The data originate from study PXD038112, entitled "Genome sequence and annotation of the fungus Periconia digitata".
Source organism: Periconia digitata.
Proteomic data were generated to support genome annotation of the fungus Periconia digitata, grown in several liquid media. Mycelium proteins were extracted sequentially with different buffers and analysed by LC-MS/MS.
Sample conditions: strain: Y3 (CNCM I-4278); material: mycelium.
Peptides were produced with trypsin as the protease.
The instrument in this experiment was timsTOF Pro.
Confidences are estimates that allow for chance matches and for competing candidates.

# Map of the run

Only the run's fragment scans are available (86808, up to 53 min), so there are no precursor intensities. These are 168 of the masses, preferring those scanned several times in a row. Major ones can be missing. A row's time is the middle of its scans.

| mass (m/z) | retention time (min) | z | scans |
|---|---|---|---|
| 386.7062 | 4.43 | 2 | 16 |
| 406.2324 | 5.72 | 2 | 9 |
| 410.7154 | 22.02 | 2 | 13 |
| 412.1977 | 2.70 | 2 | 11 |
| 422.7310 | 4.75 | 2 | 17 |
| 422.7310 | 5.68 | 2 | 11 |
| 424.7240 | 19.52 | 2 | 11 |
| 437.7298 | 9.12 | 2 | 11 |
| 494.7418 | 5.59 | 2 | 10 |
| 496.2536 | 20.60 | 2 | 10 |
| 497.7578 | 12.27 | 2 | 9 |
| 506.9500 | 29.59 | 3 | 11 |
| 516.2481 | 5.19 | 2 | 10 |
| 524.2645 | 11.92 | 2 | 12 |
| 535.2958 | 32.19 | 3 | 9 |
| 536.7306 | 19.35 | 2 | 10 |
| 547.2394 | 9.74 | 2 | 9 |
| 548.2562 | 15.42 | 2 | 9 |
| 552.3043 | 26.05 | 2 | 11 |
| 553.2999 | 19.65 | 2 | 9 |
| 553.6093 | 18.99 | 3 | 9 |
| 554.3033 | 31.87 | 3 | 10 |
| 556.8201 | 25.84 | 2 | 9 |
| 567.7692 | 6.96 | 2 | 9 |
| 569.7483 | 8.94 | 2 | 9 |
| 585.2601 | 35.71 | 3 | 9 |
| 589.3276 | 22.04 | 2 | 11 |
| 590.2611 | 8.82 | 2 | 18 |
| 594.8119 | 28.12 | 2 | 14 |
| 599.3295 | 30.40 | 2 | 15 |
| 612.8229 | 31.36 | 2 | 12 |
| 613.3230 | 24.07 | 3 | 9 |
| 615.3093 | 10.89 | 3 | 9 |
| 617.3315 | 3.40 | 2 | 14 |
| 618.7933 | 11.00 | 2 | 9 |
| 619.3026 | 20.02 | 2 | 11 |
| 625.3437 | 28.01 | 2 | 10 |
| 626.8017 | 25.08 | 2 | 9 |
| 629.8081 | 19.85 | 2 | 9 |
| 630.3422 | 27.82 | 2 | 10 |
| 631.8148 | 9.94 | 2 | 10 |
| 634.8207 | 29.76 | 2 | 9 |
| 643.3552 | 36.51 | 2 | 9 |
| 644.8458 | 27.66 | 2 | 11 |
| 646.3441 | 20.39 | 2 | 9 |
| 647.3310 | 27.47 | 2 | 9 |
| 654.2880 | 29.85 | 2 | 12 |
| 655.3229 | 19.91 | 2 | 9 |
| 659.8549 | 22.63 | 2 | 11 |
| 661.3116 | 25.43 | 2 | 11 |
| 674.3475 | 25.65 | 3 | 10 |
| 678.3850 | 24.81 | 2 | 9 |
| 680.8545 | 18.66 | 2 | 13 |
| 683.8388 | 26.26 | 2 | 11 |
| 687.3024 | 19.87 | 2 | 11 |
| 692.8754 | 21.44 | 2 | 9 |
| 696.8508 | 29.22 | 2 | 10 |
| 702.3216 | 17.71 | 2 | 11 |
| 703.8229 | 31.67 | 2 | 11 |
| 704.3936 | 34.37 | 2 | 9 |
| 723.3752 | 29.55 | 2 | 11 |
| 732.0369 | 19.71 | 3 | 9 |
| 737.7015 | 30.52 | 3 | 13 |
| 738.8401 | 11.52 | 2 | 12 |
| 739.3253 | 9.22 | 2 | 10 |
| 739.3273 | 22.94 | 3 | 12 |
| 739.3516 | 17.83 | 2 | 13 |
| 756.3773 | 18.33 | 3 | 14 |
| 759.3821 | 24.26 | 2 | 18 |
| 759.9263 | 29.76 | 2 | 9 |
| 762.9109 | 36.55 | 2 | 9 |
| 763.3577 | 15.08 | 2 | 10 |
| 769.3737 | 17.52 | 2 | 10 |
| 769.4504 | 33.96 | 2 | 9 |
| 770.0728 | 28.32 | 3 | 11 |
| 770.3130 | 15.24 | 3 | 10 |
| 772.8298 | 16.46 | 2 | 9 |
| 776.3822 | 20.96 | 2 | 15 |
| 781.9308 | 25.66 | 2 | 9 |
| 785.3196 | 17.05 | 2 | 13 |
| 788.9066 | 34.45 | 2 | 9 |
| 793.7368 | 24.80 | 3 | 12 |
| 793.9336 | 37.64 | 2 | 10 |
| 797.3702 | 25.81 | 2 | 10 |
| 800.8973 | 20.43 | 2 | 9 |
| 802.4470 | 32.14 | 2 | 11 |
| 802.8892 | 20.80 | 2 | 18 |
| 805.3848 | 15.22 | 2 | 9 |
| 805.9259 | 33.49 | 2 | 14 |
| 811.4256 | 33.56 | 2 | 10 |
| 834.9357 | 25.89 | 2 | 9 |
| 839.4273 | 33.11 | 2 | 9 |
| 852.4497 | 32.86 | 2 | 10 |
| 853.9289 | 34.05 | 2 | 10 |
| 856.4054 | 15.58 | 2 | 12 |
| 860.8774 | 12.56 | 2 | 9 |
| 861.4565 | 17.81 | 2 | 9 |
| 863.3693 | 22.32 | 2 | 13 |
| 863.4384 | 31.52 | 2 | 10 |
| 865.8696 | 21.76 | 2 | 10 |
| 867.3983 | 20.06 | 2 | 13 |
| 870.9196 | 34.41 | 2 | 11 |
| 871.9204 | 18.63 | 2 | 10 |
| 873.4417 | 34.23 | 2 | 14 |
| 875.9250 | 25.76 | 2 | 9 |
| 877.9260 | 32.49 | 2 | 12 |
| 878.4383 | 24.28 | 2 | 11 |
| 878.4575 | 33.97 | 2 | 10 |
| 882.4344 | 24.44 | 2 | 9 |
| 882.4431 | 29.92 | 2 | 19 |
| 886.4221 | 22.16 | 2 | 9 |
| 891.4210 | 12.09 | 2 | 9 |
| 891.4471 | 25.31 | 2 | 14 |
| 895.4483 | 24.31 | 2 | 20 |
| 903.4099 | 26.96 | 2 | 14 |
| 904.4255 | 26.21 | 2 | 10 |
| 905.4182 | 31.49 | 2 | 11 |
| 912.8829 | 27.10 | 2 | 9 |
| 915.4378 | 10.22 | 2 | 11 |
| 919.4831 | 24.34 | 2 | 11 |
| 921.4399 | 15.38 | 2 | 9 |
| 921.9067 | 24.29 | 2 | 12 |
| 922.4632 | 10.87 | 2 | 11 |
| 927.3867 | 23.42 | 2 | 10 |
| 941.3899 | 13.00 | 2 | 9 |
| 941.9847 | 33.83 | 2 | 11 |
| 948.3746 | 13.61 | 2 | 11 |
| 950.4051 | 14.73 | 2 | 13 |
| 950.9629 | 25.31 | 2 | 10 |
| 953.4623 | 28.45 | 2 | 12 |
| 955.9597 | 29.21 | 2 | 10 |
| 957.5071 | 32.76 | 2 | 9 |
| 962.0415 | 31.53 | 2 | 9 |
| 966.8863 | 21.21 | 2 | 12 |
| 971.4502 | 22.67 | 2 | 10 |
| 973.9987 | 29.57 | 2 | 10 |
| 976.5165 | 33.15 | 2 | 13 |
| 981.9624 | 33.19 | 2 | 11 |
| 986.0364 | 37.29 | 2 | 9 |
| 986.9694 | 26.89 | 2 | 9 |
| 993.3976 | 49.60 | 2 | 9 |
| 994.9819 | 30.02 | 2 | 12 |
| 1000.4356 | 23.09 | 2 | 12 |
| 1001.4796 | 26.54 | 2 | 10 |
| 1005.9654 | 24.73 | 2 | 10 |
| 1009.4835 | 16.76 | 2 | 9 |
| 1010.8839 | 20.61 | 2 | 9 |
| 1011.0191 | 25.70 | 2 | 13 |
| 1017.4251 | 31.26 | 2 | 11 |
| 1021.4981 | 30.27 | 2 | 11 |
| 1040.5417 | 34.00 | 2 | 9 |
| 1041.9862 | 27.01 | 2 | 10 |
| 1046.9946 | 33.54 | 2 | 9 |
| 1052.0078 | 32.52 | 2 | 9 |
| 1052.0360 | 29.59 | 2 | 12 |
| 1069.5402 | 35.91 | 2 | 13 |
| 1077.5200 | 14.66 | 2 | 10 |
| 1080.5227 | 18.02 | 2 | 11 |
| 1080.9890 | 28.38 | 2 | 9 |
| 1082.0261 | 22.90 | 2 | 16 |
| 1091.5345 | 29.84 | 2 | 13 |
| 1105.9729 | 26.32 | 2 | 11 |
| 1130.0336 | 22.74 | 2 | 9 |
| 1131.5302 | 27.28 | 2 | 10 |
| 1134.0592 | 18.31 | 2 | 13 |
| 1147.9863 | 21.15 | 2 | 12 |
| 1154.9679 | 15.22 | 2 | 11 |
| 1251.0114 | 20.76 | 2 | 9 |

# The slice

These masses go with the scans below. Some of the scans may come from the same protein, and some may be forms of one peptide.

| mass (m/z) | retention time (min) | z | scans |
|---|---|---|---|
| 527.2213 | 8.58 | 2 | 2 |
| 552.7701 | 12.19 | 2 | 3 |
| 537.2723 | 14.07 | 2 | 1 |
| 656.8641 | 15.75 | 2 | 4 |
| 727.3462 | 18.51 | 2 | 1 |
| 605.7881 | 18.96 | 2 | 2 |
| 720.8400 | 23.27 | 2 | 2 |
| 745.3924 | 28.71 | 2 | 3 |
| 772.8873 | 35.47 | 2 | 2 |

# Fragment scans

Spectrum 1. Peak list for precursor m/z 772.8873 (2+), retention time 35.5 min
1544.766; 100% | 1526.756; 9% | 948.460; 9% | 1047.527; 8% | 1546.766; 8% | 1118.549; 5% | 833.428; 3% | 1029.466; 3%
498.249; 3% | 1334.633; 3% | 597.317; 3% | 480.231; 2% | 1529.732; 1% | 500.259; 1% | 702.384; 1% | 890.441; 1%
Shortlist:
  PLDTAVDMGQWLAK, 0.90
Peak identities: 498.249 [b5] | 597.317 [b6] | 702.384 [y6] | 833.428 [y7] | 948.460 [y8] | 1047.527 [y9] | 1118.549 [y10] | 1334.633 [y12] | 1544.766 [precursor]

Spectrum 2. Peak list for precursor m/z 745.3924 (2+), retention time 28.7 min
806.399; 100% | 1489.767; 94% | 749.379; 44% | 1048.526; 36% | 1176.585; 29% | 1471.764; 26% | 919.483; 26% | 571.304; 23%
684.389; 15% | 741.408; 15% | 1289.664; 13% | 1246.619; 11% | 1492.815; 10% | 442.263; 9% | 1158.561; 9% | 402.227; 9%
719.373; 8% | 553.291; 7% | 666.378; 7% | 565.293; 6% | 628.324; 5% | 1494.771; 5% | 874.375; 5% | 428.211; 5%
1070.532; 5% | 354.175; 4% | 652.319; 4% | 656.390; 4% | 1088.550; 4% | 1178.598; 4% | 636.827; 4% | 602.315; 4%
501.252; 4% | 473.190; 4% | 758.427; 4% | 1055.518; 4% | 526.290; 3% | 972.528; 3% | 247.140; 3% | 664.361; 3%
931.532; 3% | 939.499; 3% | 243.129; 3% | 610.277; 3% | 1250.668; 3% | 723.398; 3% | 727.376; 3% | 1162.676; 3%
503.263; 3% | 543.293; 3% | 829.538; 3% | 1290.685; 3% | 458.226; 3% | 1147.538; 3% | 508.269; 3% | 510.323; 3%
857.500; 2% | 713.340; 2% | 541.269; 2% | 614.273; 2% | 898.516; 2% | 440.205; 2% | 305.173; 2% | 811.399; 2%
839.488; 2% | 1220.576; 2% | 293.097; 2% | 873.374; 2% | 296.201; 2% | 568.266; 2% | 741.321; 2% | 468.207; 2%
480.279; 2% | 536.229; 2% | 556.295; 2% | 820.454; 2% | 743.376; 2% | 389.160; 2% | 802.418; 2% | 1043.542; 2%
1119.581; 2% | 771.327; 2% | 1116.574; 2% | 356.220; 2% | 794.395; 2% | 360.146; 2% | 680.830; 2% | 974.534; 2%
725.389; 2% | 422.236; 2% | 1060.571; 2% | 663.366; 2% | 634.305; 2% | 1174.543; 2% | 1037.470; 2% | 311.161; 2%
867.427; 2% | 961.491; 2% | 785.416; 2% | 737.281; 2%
Shortlist:
  LSIQELGPSYPASK, 0.99
Peak identities: 402.227 [y4] | 428.211 [internal QELG] | 442.263 [b4] | 553.291 [b5-H2O] | 565.293 [y5] | 571.304 [b5] | 636.827 [y12-NH3++] | 652.319 [y6] | 656.390 [a6] | 666.378 [b6-H2O] | 684.389 [b6] | 723.398 [b7-H2O] | 741.408 [b7] | 749.379 [y7] | 806.399 [y8] | 820.454 [b8-H2O] | 919.483 [y9] | 1048.526 [y10] | 1070.532 [b10-H2O] | 1088.550 [b10] | 1158.561 [y11-H2O] | 1176.585 [y11] | 1289.664 [y12]

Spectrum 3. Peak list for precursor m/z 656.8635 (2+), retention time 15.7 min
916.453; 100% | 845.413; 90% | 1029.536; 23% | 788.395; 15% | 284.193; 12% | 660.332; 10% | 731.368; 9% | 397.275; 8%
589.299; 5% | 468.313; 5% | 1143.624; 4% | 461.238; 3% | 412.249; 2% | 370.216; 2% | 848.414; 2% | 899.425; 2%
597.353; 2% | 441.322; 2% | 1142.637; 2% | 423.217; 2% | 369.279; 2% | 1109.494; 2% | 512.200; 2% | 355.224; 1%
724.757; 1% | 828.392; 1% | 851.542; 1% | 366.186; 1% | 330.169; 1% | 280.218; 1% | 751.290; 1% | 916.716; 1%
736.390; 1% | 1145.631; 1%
Shortlist:
  AVLIAGGAAQNTAR, 0.99
Peak identities: 284.193 [b3] | 330.169 [y3-NH3] | 366.186 [y7++] | 369.279 [a4] | 397.275 [b4] | 423.217 [y9++] | 461.238 [y4] | 468.313 [b5] | 589.299 [y5] | 660.332 [y6] | 731.368 [y7] | 788.395 [y8] | 828.392 [y9-NH3] | 845.413 [y9] | 899.425 [y10-NH3] | 916.453 [y10] | 1029.536 [y11] | 1142.637 [y12]

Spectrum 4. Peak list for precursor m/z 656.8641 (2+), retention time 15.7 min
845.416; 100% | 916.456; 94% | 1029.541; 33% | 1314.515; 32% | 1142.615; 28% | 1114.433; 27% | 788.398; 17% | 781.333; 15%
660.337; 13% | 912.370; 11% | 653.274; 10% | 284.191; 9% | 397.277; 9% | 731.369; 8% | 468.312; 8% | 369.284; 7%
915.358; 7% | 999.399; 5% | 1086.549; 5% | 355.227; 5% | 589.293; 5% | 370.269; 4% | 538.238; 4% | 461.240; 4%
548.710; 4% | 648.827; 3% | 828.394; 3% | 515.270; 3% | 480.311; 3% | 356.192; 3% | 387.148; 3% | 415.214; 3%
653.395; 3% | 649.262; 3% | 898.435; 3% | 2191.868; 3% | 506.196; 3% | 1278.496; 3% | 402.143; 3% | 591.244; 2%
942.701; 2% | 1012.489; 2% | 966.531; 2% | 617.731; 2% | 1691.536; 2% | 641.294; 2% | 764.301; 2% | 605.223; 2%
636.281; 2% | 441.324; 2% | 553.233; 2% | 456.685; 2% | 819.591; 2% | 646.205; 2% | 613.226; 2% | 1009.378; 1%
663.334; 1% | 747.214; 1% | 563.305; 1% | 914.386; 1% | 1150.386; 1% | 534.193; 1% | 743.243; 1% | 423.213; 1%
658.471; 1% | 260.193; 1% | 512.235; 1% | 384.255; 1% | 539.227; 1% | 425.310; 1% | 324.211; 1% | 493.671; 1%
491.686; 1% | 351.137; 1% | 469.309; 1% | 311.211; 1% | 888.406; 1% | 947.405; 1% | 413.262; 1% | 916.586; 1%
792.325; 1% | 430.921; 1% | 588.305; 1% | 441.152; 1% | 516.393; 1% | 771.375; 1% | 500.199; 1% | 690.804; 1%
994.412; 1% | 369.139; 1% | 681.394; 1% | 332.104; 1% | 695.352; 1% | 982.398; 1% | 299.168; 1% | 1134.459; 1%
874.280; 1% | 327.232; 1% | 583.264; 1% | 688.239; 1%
Same precursor as scan 3 and at about the same time. Recurring here: that scan's y6, y7, y8, y9, y9++, y10, y11 and y12.
Shortlist:
  AVLIAGGAAQNTAR, 0.99
Peak identities: 284.191 [b3] | 299.168 [internal IAGG] | 369.284 [a4] | 397.277 [b4] | 423.213 [y9++] | 461.240 [y4] | 468.312 [b5] | 515.270 [y11++] | 563.305 [y12-NH3++] | 589.293 [y5] | 653.395 [b8] | 660.337 [y6] | 731.369 [y7] | 771.375 [y8-NH3] | 788.398 [y8] | 828.394 [y9-NH3] | 845.416 [y9] | 898.435 [y10-H2O] | 916.456 [y10] | 966.531 [b11] | 1012.489 [y11-NH3] | 1029.541 [y11] | 1142.615 [y12]
Looks chimeric with: AEDSMQDDFEK [z=2] - 653.274 [y5] | 781.333 [y6] | 912.370 [y7] | 999.399 [y8] | 1114.433 [y9]

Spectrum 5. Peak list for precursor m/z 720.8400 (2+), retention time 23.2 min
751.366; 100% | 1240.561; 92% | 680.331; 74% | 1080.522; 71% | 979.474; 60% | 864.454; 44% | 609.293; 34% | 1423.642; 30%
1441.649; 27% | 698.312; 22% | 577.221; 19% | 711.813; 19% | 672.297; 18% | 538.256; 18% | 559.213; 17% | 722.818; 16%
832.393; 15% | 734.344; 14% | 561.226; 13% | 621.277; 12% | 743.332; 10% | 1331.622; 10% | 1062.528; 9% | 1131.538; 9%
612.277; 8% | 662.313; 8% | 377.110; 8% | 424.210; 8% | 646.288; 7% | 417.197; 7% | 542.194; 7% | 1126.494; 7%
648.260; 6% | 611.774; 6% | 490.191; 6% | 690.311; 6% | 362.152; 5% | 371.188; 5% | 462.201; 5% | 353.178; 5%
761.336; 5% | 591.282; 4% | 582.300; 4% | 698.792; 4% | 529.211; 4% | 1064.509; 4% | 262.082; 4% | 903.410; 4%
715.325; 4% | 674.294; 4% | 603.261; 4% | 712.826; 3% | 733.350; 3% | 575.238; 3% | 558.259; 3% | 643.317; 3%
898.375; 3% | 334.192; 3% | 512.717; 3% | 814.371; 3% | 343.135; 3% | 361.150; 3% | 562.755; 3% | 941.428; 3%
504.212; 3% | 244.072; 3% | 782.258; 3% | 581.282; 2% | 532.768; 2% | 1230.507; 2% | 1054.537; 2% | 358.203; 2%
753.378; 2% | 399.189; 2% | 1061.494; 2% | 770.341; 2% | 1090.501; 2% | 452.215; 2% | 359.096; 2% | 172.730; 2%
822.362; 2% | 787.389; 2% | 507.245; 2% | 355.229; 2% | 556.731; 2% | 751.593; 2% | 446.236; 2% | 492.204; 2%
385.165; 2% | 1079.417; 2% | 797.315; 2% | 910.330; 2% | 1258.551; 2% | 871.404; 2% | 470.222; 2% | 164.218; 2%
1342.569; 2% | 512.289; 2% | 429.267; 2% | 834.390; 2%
Shortlist:
  SLC(cam)TDLAAANNYK, 0.99
Peak identities: 244.072 [internal C(cam)T-H2O] | 262.082 [internal C(cam)T] | 343.135 [b3-H2O] | 359.096 [internal C(cam)TD-H2O] | 361.150 [b3] | 371.188 [internal DLAA] | 377.110 [internal C(cam)TD] | 424.210 [y3] | 462.201 [b4] | 490.191 [internal LC(cam)TD] | 538.256 [y4] | 559.213 [b5-H2O] | 577.221 [b5] | 609.293 [y5] | 611.774 [y11-H2O++] | 612.277 [y11-NH3++] | 662.313 [a6] | 672.297 [b6-H2O] | 680.331 [y6] | 690.311 [b6] | 733.350 [a7] | 734.344 [y7-NH3] | 743.332 [b7-H2O] | 751.366 [y7] | 761.336 [b7] | 814.371 [b8-H2O] | 832.393 [b8] | 864.454 [y8] | 903.410 [b9] | 979.474 [y9] | 1062.528 [y10-H2O] | 1080.522 [y10] | 1240.561 [y11]

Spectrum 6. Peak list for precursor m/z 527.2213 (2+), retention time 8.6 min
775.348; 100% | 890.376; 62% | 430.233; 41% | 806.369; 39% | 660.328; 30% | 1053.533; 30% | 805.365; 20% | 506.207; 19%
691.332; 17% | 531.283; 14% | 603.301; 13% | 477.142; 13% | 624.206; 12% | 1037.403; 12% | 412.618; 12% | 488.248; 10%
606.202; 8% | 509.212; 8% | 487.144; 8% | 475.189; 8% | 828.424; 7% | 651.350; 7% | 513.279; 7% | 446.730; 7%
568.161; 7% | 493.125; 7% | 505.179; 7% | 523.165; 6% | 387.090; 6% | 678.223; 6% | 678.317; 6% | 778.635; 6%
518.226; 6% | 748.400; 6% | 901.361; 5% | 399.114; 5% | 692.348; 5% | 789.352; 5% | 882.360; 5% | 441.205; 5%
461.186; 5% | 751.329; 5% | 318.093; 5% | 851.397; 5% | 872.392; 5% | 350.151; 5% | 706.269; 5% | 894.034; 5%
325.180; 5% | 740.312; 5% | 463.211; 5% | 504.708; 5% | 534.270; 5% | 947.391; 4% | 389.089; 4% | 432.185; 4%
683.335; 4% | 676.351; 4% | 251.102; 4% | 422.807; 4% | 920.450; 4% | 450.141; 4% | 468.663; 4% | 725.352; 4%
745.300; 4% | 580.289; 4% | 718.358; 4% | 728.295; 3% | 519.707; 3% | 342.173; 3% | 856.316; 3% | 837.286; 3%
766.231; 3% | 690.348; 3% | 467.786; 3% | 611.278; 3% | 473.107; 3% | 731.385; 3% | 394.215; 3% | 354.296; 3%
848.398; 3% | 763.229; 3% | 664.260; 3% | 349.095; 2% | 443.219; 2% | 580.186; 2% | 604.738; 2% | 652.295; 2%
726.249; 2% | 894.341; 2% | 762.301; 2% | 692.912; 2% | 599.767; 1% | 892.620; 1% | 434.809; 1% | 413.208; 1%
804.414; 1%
Shortlist:
  YDDETPTGR, 0.99
Peak identities: 251.102 [a2] | 413.208 [y4-NH3] | 430.233 [y4] | 513.279 [y5-H2O] | 518.226 [precursor-H2O++] | 523.165 [b4] | 531.283 [y5] | 606.202 [b5-H2O] | 624.206 [b5] | 660.328 [y6] | 775.348 [y7] | 890.376 [y8]

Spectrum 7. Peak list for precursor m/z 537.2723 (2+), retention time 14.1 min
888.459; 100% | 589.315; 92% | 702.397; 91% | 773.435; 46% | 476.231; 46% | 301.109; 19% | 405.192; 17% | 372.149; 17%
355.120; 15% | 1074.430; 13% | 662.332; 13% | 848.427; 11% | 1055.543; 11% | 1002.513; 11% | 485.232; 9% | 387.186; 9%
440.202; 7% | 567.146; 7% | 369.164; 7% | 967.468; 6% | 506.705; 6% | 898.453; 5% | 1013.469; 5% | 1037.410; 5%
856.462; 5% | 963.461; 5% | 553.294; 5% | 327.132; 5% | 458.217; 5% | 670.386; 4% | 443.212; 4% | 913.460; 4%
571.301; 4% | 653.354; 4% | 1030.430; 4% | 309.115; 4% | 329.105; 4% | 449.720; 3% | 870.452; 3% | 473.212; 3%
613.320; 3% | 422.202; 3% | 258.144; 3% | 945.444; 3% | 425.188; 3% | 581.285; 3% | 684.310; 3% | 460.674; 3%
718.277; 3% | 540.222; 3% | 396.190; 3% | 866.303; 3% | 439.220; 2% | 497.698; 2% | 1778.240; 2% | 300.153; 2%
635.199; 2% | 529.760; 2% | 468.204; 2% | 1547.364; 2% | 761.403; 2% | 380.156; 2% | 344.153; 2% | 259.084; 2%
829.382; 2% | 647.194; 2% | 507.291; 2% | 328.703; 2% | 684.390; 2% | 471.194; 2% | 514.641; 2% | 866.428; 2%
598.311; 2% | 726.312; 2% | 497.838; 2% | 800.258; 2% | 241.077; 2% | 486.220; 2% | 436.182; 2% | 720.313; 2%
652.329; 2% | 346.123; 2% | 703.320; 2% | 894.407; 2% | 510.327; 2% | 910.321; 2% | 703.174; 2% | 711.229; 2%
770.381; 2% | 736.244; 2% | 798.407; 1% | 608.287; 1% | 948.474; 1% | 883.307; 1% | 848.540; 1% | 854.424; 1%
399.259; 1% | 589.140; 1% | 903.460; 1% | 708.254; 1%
Shortlist:
  ANDAILAEEK, 0.99
Peak identities: 258.144 [y2-H2O] | 300.153 [internal DAI] | 301.109 [b3] | 344.153 [a4] | 355.120 [b4-NH3] | 372.149 [b4] | 387.186 [y3-H2O] | 405.192 [y3] | 443.212 [internal LAEE] | 458.217 [y4-H2O] | 468.204 [b5-NH3] | 476.231 [y4] | 485.232 [b5] | 571.301 [y5-H2O] | 581.285 [b6-NH3] | 589.315 [y5] | 598.311 [b6] | 652.329 [b7-NH3] | 684.390 [y6-H2O] | 702.397 [y6] | 773.435 [y7] | 870.452 [y8-H2O] | 888.459 [y8]

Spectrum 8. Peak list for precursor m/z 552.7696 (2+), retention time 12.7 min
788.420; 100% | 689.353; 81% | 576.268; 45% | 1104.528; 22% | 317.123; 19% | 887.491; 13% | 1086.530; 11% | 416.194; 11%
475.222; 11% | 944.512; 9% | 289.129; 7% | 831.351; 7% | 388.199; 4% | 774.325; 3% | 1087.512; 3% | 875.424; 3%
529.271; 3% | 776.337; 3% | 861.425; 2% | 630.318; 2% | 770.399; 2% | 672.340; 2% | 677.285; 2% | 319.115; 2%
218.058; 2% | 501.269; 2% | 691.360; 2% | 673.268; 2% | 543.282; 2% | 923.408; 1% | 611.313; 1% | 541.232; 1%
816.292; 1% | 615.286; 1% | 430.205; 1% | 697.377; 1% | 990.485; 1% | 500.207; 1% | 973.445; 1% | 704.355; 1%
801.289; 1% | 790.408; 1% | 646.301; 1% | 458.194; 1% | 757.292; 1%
Shortlist:
  C(cam)GVVITGENR, 0.99
Peak identities: 218.058 [b2] | 289.129 [a3] | 317.123 [b3] | 388.199 [a4] | 416.194 [b4] | 458.194 [y4-NH3] | 475.222 [y4] | 529.271 [b5] | 576.268 [y5] | 630.318 [b6] | 689.353 [y6] | 770.399 [y7-H2O] | 788.420 [y7] | 887.491 [y8] | 944.512 [y9]

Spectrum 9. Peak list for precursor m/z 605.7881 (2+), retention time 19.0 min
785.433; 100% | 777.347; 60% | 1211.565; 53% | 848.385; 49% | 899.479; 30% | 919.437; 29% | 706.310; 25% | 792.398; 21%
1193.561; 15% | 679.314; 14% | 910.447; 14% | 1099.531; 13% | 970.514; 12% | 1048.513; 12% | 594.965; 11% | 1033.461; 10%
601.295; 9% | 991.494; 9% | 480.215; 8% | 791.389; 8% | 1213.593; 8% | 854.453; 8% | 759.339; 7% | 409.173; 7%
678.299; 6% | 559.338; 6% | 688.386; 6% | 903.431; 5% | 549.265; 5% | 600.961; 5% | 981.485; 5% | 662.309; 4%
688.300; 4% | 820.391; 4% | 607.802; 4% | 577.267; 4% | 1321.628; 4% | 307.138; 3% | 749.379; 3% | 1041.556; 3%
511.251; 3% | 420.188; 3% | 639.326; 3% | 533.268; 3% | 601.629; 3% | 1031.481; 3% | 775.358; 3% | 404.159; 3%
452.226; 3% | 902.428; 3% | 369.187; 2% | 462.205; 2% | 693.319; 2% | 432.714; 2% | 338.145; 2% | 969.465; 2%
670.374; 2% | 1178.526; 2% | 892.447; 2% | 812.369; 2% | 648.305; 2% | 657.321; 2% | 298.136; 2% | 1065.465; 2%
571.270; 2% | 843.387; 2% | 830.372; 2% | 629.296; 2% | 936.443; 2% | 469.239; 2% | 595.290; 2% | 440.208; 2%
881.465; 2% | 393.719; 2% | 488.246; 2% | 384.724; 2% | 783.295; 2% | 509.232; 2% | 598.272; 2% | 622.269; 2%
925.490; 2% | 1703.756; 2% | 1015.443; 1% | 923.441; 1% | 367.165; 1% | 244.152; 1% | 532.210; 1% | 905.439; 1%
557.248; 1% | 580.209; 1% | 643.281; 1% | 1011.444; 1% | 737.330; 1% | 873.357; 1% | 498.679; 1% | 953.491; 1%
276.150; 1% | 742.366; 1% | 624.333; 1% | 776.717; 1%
Shortlist:
  YGAQLEEIC(cam)K, 0.90
Peak identities: 307.138 [y2] | 420.188 [b4] | 533.268 [b5] | 549.265 [y4] | 662.309 [b6] | 678.299 [y5] | 791.389 [y6] | 902.428 [y7-NH3] | 919.437 [y7]
Looks chimeric with: EAHAAPEAAANPEAVIEK [z=3] - 338.145 [b3] | 480.215 [b5] | 559.338 [y5] | 577.267 [b6] | 688.386 [y6] | 706.310 [b7] | 777.347 [b8] | 785.433 [y7] | 848.385 [b9] | 899.479 [y8] | 970.514 [y9] | 1033.461 [b11]

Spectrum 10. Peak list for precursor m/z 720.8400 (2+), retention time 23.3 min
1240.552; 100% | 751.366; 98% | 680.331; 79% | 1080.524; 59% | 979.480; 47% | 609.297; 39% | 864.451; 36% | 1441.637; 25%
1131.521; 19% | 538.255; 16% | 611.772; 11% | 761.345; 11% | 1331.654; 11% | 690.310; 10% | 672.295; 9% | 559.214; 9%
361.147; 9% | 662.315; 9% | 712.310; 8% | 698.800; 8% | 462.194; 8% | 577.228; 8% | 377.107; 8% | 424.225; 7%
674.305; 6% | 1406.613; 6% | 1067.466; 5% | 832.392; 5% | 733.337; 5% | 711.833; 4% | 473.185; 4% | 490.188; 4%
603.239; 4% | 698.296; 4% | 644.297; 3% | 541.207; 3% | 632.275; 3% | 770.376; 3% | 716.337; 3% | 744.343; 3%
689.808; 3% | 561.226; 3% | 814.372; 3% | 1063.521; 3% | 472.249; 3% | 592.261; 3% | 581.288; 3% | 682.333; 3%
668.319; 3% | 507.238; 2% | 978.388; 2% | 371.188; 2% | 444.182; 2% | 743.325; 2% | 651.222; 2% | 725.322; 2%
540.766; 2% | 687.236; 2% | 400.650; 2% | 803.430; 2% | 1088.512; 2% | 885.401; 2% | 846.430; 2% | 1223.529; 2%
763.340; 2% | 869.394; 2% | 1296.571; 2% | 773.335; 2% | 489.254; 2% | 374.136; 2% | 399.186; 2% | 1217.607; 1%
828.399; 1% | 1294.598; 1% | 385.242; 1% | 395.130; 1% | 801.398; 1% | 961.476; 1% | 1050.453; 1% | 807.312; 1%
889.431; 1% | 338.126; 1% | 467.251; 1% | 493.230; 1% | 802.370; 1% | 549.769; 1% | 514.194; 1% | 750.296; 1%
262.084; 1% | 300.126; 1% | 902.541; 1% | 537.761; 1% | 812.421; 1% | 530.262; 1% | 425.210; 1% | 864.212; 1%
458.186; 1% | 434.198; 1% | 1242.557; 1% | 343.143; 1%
Same precursor as scan 5 and at about the same time. Recurring here: scan 5's y4, y5, y6, y7, y8, y9, y10 and y11.
Shortlist:
  SLC(cam)TDLAAANNYK, 0.99
Peak identities: 262.084 [internal C(cam)T] | 300.126 [internal ANN] | 343.143 [b3-H2O] | 361.147 [b3] | 371.188 [internal DLAA] | 377.107 [internal C(cam)TD] | 424.225 [y3] | 444.182 [b4-H2O] | 462.194 [b4] | 538.255 [y4] | 540.766 [y10++] | 559.214 [b5-H2O] | 577.228 [b5] | 592.261 [y5-NH3] | 609.297 [y5] | 611.772 [y11-H2O++] | 662.315 [a6] | 668.319 [y12-H2O++] | 672.295 [b6-H2O] | 680.331 [y6] | 690.310 [b6] | 711.833 [precursor-H2O++] | 743.325 [b7-H2O] | 751.366 [y7] | 761.345 [b7] | 814.372 [b8-H2O] | 832.392 [b8] | 864.451 [y8] | 885.401 [b9-H2O] | 961.476 [y9-H2O] | 979.480 [y9] | 1080.524 [y10] | 1131.521 [b11] | 1223.529 [y11-NH3] | 1240.552 [y11]

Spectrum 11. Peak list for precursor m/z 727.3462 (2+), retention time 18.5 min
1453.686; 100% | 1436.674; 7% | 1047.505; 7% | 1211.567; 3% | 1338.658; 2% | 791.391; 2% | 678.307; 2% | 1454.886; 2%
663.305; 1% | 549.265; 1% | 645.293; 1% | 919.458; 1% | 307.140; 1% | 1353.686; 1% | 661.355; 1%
Compared with scan 9, this peptide measures about 243.12 Da heavier. Recurring here: that scan's y2, y4, y5 and y6. Shifted by that mass: that scan's b4 to 663.305 (b6 here).
Shortlist:
  DKYGAQLEEIC(cam)K, 0.90
Peak identities: 307.140 [y2] | 549.265 [y4] | 645.293 [b6-H2O] | 663.305 [b6] | 678.307 [y5] | 791.391 [y6] | 1047.505 [y9] | 1338.658 [y11] | 1453.686 [precursor]

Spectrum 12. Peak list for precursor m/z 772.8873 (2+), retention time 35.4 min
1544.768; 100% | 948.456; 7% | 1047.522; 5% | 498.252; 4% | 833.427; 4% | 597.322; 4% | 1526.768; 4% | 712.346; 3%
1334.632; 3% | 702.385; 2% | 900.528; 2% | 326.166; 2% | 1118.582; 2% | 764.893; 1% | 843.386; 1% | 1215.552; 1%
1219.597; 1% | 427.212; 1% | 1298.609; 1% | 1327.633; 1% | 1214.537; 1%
The same precursor as scan 1 and at about the same time. The peaks in common include scan 1's b5, b6, y6, y7, y8, y9 and y12.
Shortlist:
  PLDTAVDMGQWLAK, 0.99
Peak identities: 326.166 [b3] | 427.212 [b4] | 498.252 [b5] | 597.322 [b6] | 702.385 [y6] | 712.346 [b7] | 833.427 [y7] | 843.386 [b8] | 948.456 [y8] | 1047.522 [y9] | 1118.582 [y10] | 1214.537 [b11] | 1219.597 [y11] | 1327.633 [b12] | 1334.632 [y12] | 1544.768 [precursor]

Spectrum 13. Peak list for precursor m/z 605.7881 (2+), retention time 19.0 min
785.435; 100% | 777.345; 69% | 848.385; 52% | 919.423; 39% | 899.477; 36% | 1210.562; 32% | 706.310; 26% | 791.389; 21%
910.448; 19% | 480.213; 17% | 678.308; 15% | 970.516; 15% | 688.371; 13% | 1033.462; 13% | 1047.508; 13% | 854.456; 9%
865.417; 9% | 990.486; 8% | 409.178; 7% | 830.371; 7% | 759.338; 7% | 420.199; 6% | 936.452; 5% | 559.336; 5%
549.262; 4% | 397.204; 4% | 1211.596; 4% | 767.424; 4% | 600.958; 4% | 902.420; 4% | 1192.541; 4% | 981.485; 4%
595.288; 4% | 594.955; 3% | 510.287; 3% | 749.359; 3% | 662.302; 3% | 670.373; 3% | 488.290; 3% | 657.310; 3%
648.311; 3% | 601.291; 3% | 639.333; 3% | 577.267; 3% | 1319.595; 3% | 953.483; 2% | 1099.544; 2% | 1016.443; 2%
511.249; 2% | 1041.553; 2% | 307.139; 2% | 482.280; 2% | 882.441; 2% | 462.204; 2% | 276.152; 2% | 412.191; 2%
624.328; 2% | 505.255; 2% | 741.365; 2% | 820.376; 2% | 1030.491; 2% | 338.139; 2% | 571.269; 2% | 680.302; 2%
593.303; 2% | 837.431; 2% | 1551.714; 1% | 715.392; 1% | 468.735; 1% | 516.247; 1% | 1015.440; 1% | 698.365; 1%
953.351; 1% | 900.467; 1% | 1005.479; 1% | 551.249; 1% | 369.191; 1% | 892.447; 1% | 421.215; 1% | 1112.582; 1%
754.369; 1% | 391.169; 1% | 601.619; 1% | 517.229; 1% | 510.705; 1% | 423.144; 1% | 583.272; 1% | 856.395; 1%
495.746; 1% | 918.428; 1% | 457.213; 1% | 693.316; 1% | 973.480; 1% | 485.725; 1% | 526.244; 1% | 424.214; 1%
Same precursor as scan 9 and at about the same time. Shared peaks include scan 9's b6, y2, y4, y5 and y6.
Shortlist:
  YGAQLEEIC(cam)K, 0.90
Peak identities: 307.139 [y2] | 495.746 [y8++] | 516.247 [b5-NH3] | 549.262 [y4] | 662.302 [b6] | 678.308 [y5] | 791.389 [y6] | 902.420 [y7-NH3] | 990.486 [y8] | 1030.491 [y9-NH3] | 1047.508 [y9] | 1210.562 [precursor]
Looks chimeric with: EAHAAPEAAANPEAVIEK [z=3] - 276.152 [y2] | 409.178 [b4] | 480.213 [b5] | 559.336 [y5] | 577.267 [b6] | 706.310 [b7] | 777.345 [b8] | 785.435 [y7] | 848.385 [b9] | 899.477 [y8] | 919.423 [b10] | 970.516 [y9] | 1033.462 [b11] | 1041.553 [y10] | 1112.582 [y11]

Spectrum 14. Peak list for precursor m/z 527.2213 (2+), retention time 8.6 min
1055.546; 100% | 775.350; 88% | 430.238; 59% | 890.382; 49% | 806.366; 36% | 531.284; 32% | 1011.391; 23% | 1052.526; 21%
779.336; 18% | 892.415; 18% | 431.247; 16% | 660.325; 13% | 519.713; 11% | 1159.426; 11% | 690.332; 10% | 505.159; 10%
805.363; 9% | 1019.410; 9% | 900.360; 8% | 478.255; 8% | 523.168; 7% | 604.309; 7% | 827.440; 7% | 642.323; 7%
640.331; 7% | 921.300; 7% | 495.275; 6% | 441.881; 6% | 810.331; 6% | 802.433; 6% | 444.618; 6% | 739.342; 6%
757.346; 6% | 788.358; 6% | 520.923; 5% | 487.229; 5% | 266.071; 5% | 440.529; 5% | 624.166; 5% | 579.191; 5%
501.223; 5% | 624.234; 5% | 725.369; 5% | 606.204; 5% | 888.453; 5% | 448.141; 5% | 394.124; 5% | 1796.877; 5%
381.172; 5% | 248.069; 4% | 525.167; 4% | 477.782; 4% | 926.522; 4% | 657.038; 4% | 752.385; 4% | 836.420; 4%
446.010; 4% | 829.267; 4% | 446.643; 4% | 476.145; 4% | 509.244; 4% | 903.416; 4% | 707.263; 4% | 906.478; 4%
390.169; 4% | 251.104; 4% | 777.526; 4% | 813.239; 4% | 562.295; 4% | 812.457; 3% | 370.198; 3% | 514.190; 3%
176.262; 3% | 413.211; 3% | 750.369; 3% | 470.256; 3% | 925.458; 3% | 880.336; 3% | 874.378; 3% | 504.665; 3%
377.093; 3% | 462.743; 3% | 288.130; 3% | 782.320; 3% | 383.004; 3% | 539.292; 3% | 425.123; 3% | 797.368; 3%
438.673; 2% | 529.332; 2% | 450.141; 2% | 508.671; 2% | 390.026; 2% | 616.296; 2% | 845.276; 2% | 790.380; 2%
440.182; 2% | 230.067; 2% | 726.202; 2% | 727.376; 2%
Same precursor as scan 6 and at about the same time. Shared peaks include scan 6's b4, y4, y5, y6, y7 and y8.
Shortlist:
  YDDETPTGR, 0.99
Peak identities: 251.104 [a2] | 394.124 [b3] | 413.211 [y4-NH3] | 430.238 [y4] | 505.159 [b4-H2O] | 523.168 [b4] | 531.284 [y5] | 606.204 [b5-H2O] | 642.323 [y6-H2O] | 660.325 [y6] | 757.346 [y7-H2O] | 775.350 [y7] | 890.382 [y8]

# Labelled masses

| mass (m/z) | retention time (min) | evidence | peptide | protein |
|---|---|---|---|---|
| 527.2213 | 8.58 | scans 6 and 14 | YDDETPTGR | adenosine kinase (A0A9W4XSX1) |
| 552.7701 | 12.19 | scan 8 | C(cam)GVVITGENR | adenosine kinase (A0A9W4XSX1) |
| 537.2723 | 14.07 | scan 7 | ANDAILAEEK | adenosine kinase (A0A9W4XSX1) |
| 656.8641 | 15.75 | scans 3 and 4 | AVLIAGGAAQNTAR | adenosine kinase (A0A9W4XSX1) |
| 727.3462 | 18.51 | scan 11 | DKYGAQLEEIC(cam)K | adenosine kinase (A0A9W4XSX1) |
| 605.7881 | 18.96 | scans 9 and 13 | YGAQLEEIC(cam)K | adenosine kinase (A0A9W4XSX1) |
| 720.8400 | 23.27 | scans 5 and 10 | SLC(cam)TDLAAANNYK | adenosine kinase (A0A9W4XSX1) |
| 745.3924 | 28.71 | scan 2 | LSIQELGPSYPASK | adenosine kinase (A0A9W4XSX1) |
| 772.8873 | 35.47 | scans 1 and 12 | PLDTAVDMGQWLAK | adenosine kinase (A0A9W4XSX1) |

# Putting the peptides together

- Scans 1, 2, 3, 4, 5, 6, 7, 8, 9, 10, 11, 12, 13 and 14: 9 peptides of adenosine kinase (PDIGIT_LOCUS9495, A0A9W4XSX1). These scans cover residues 105-114, 128-141, 161-172, 182-213 and 386-413 of its 419 residues.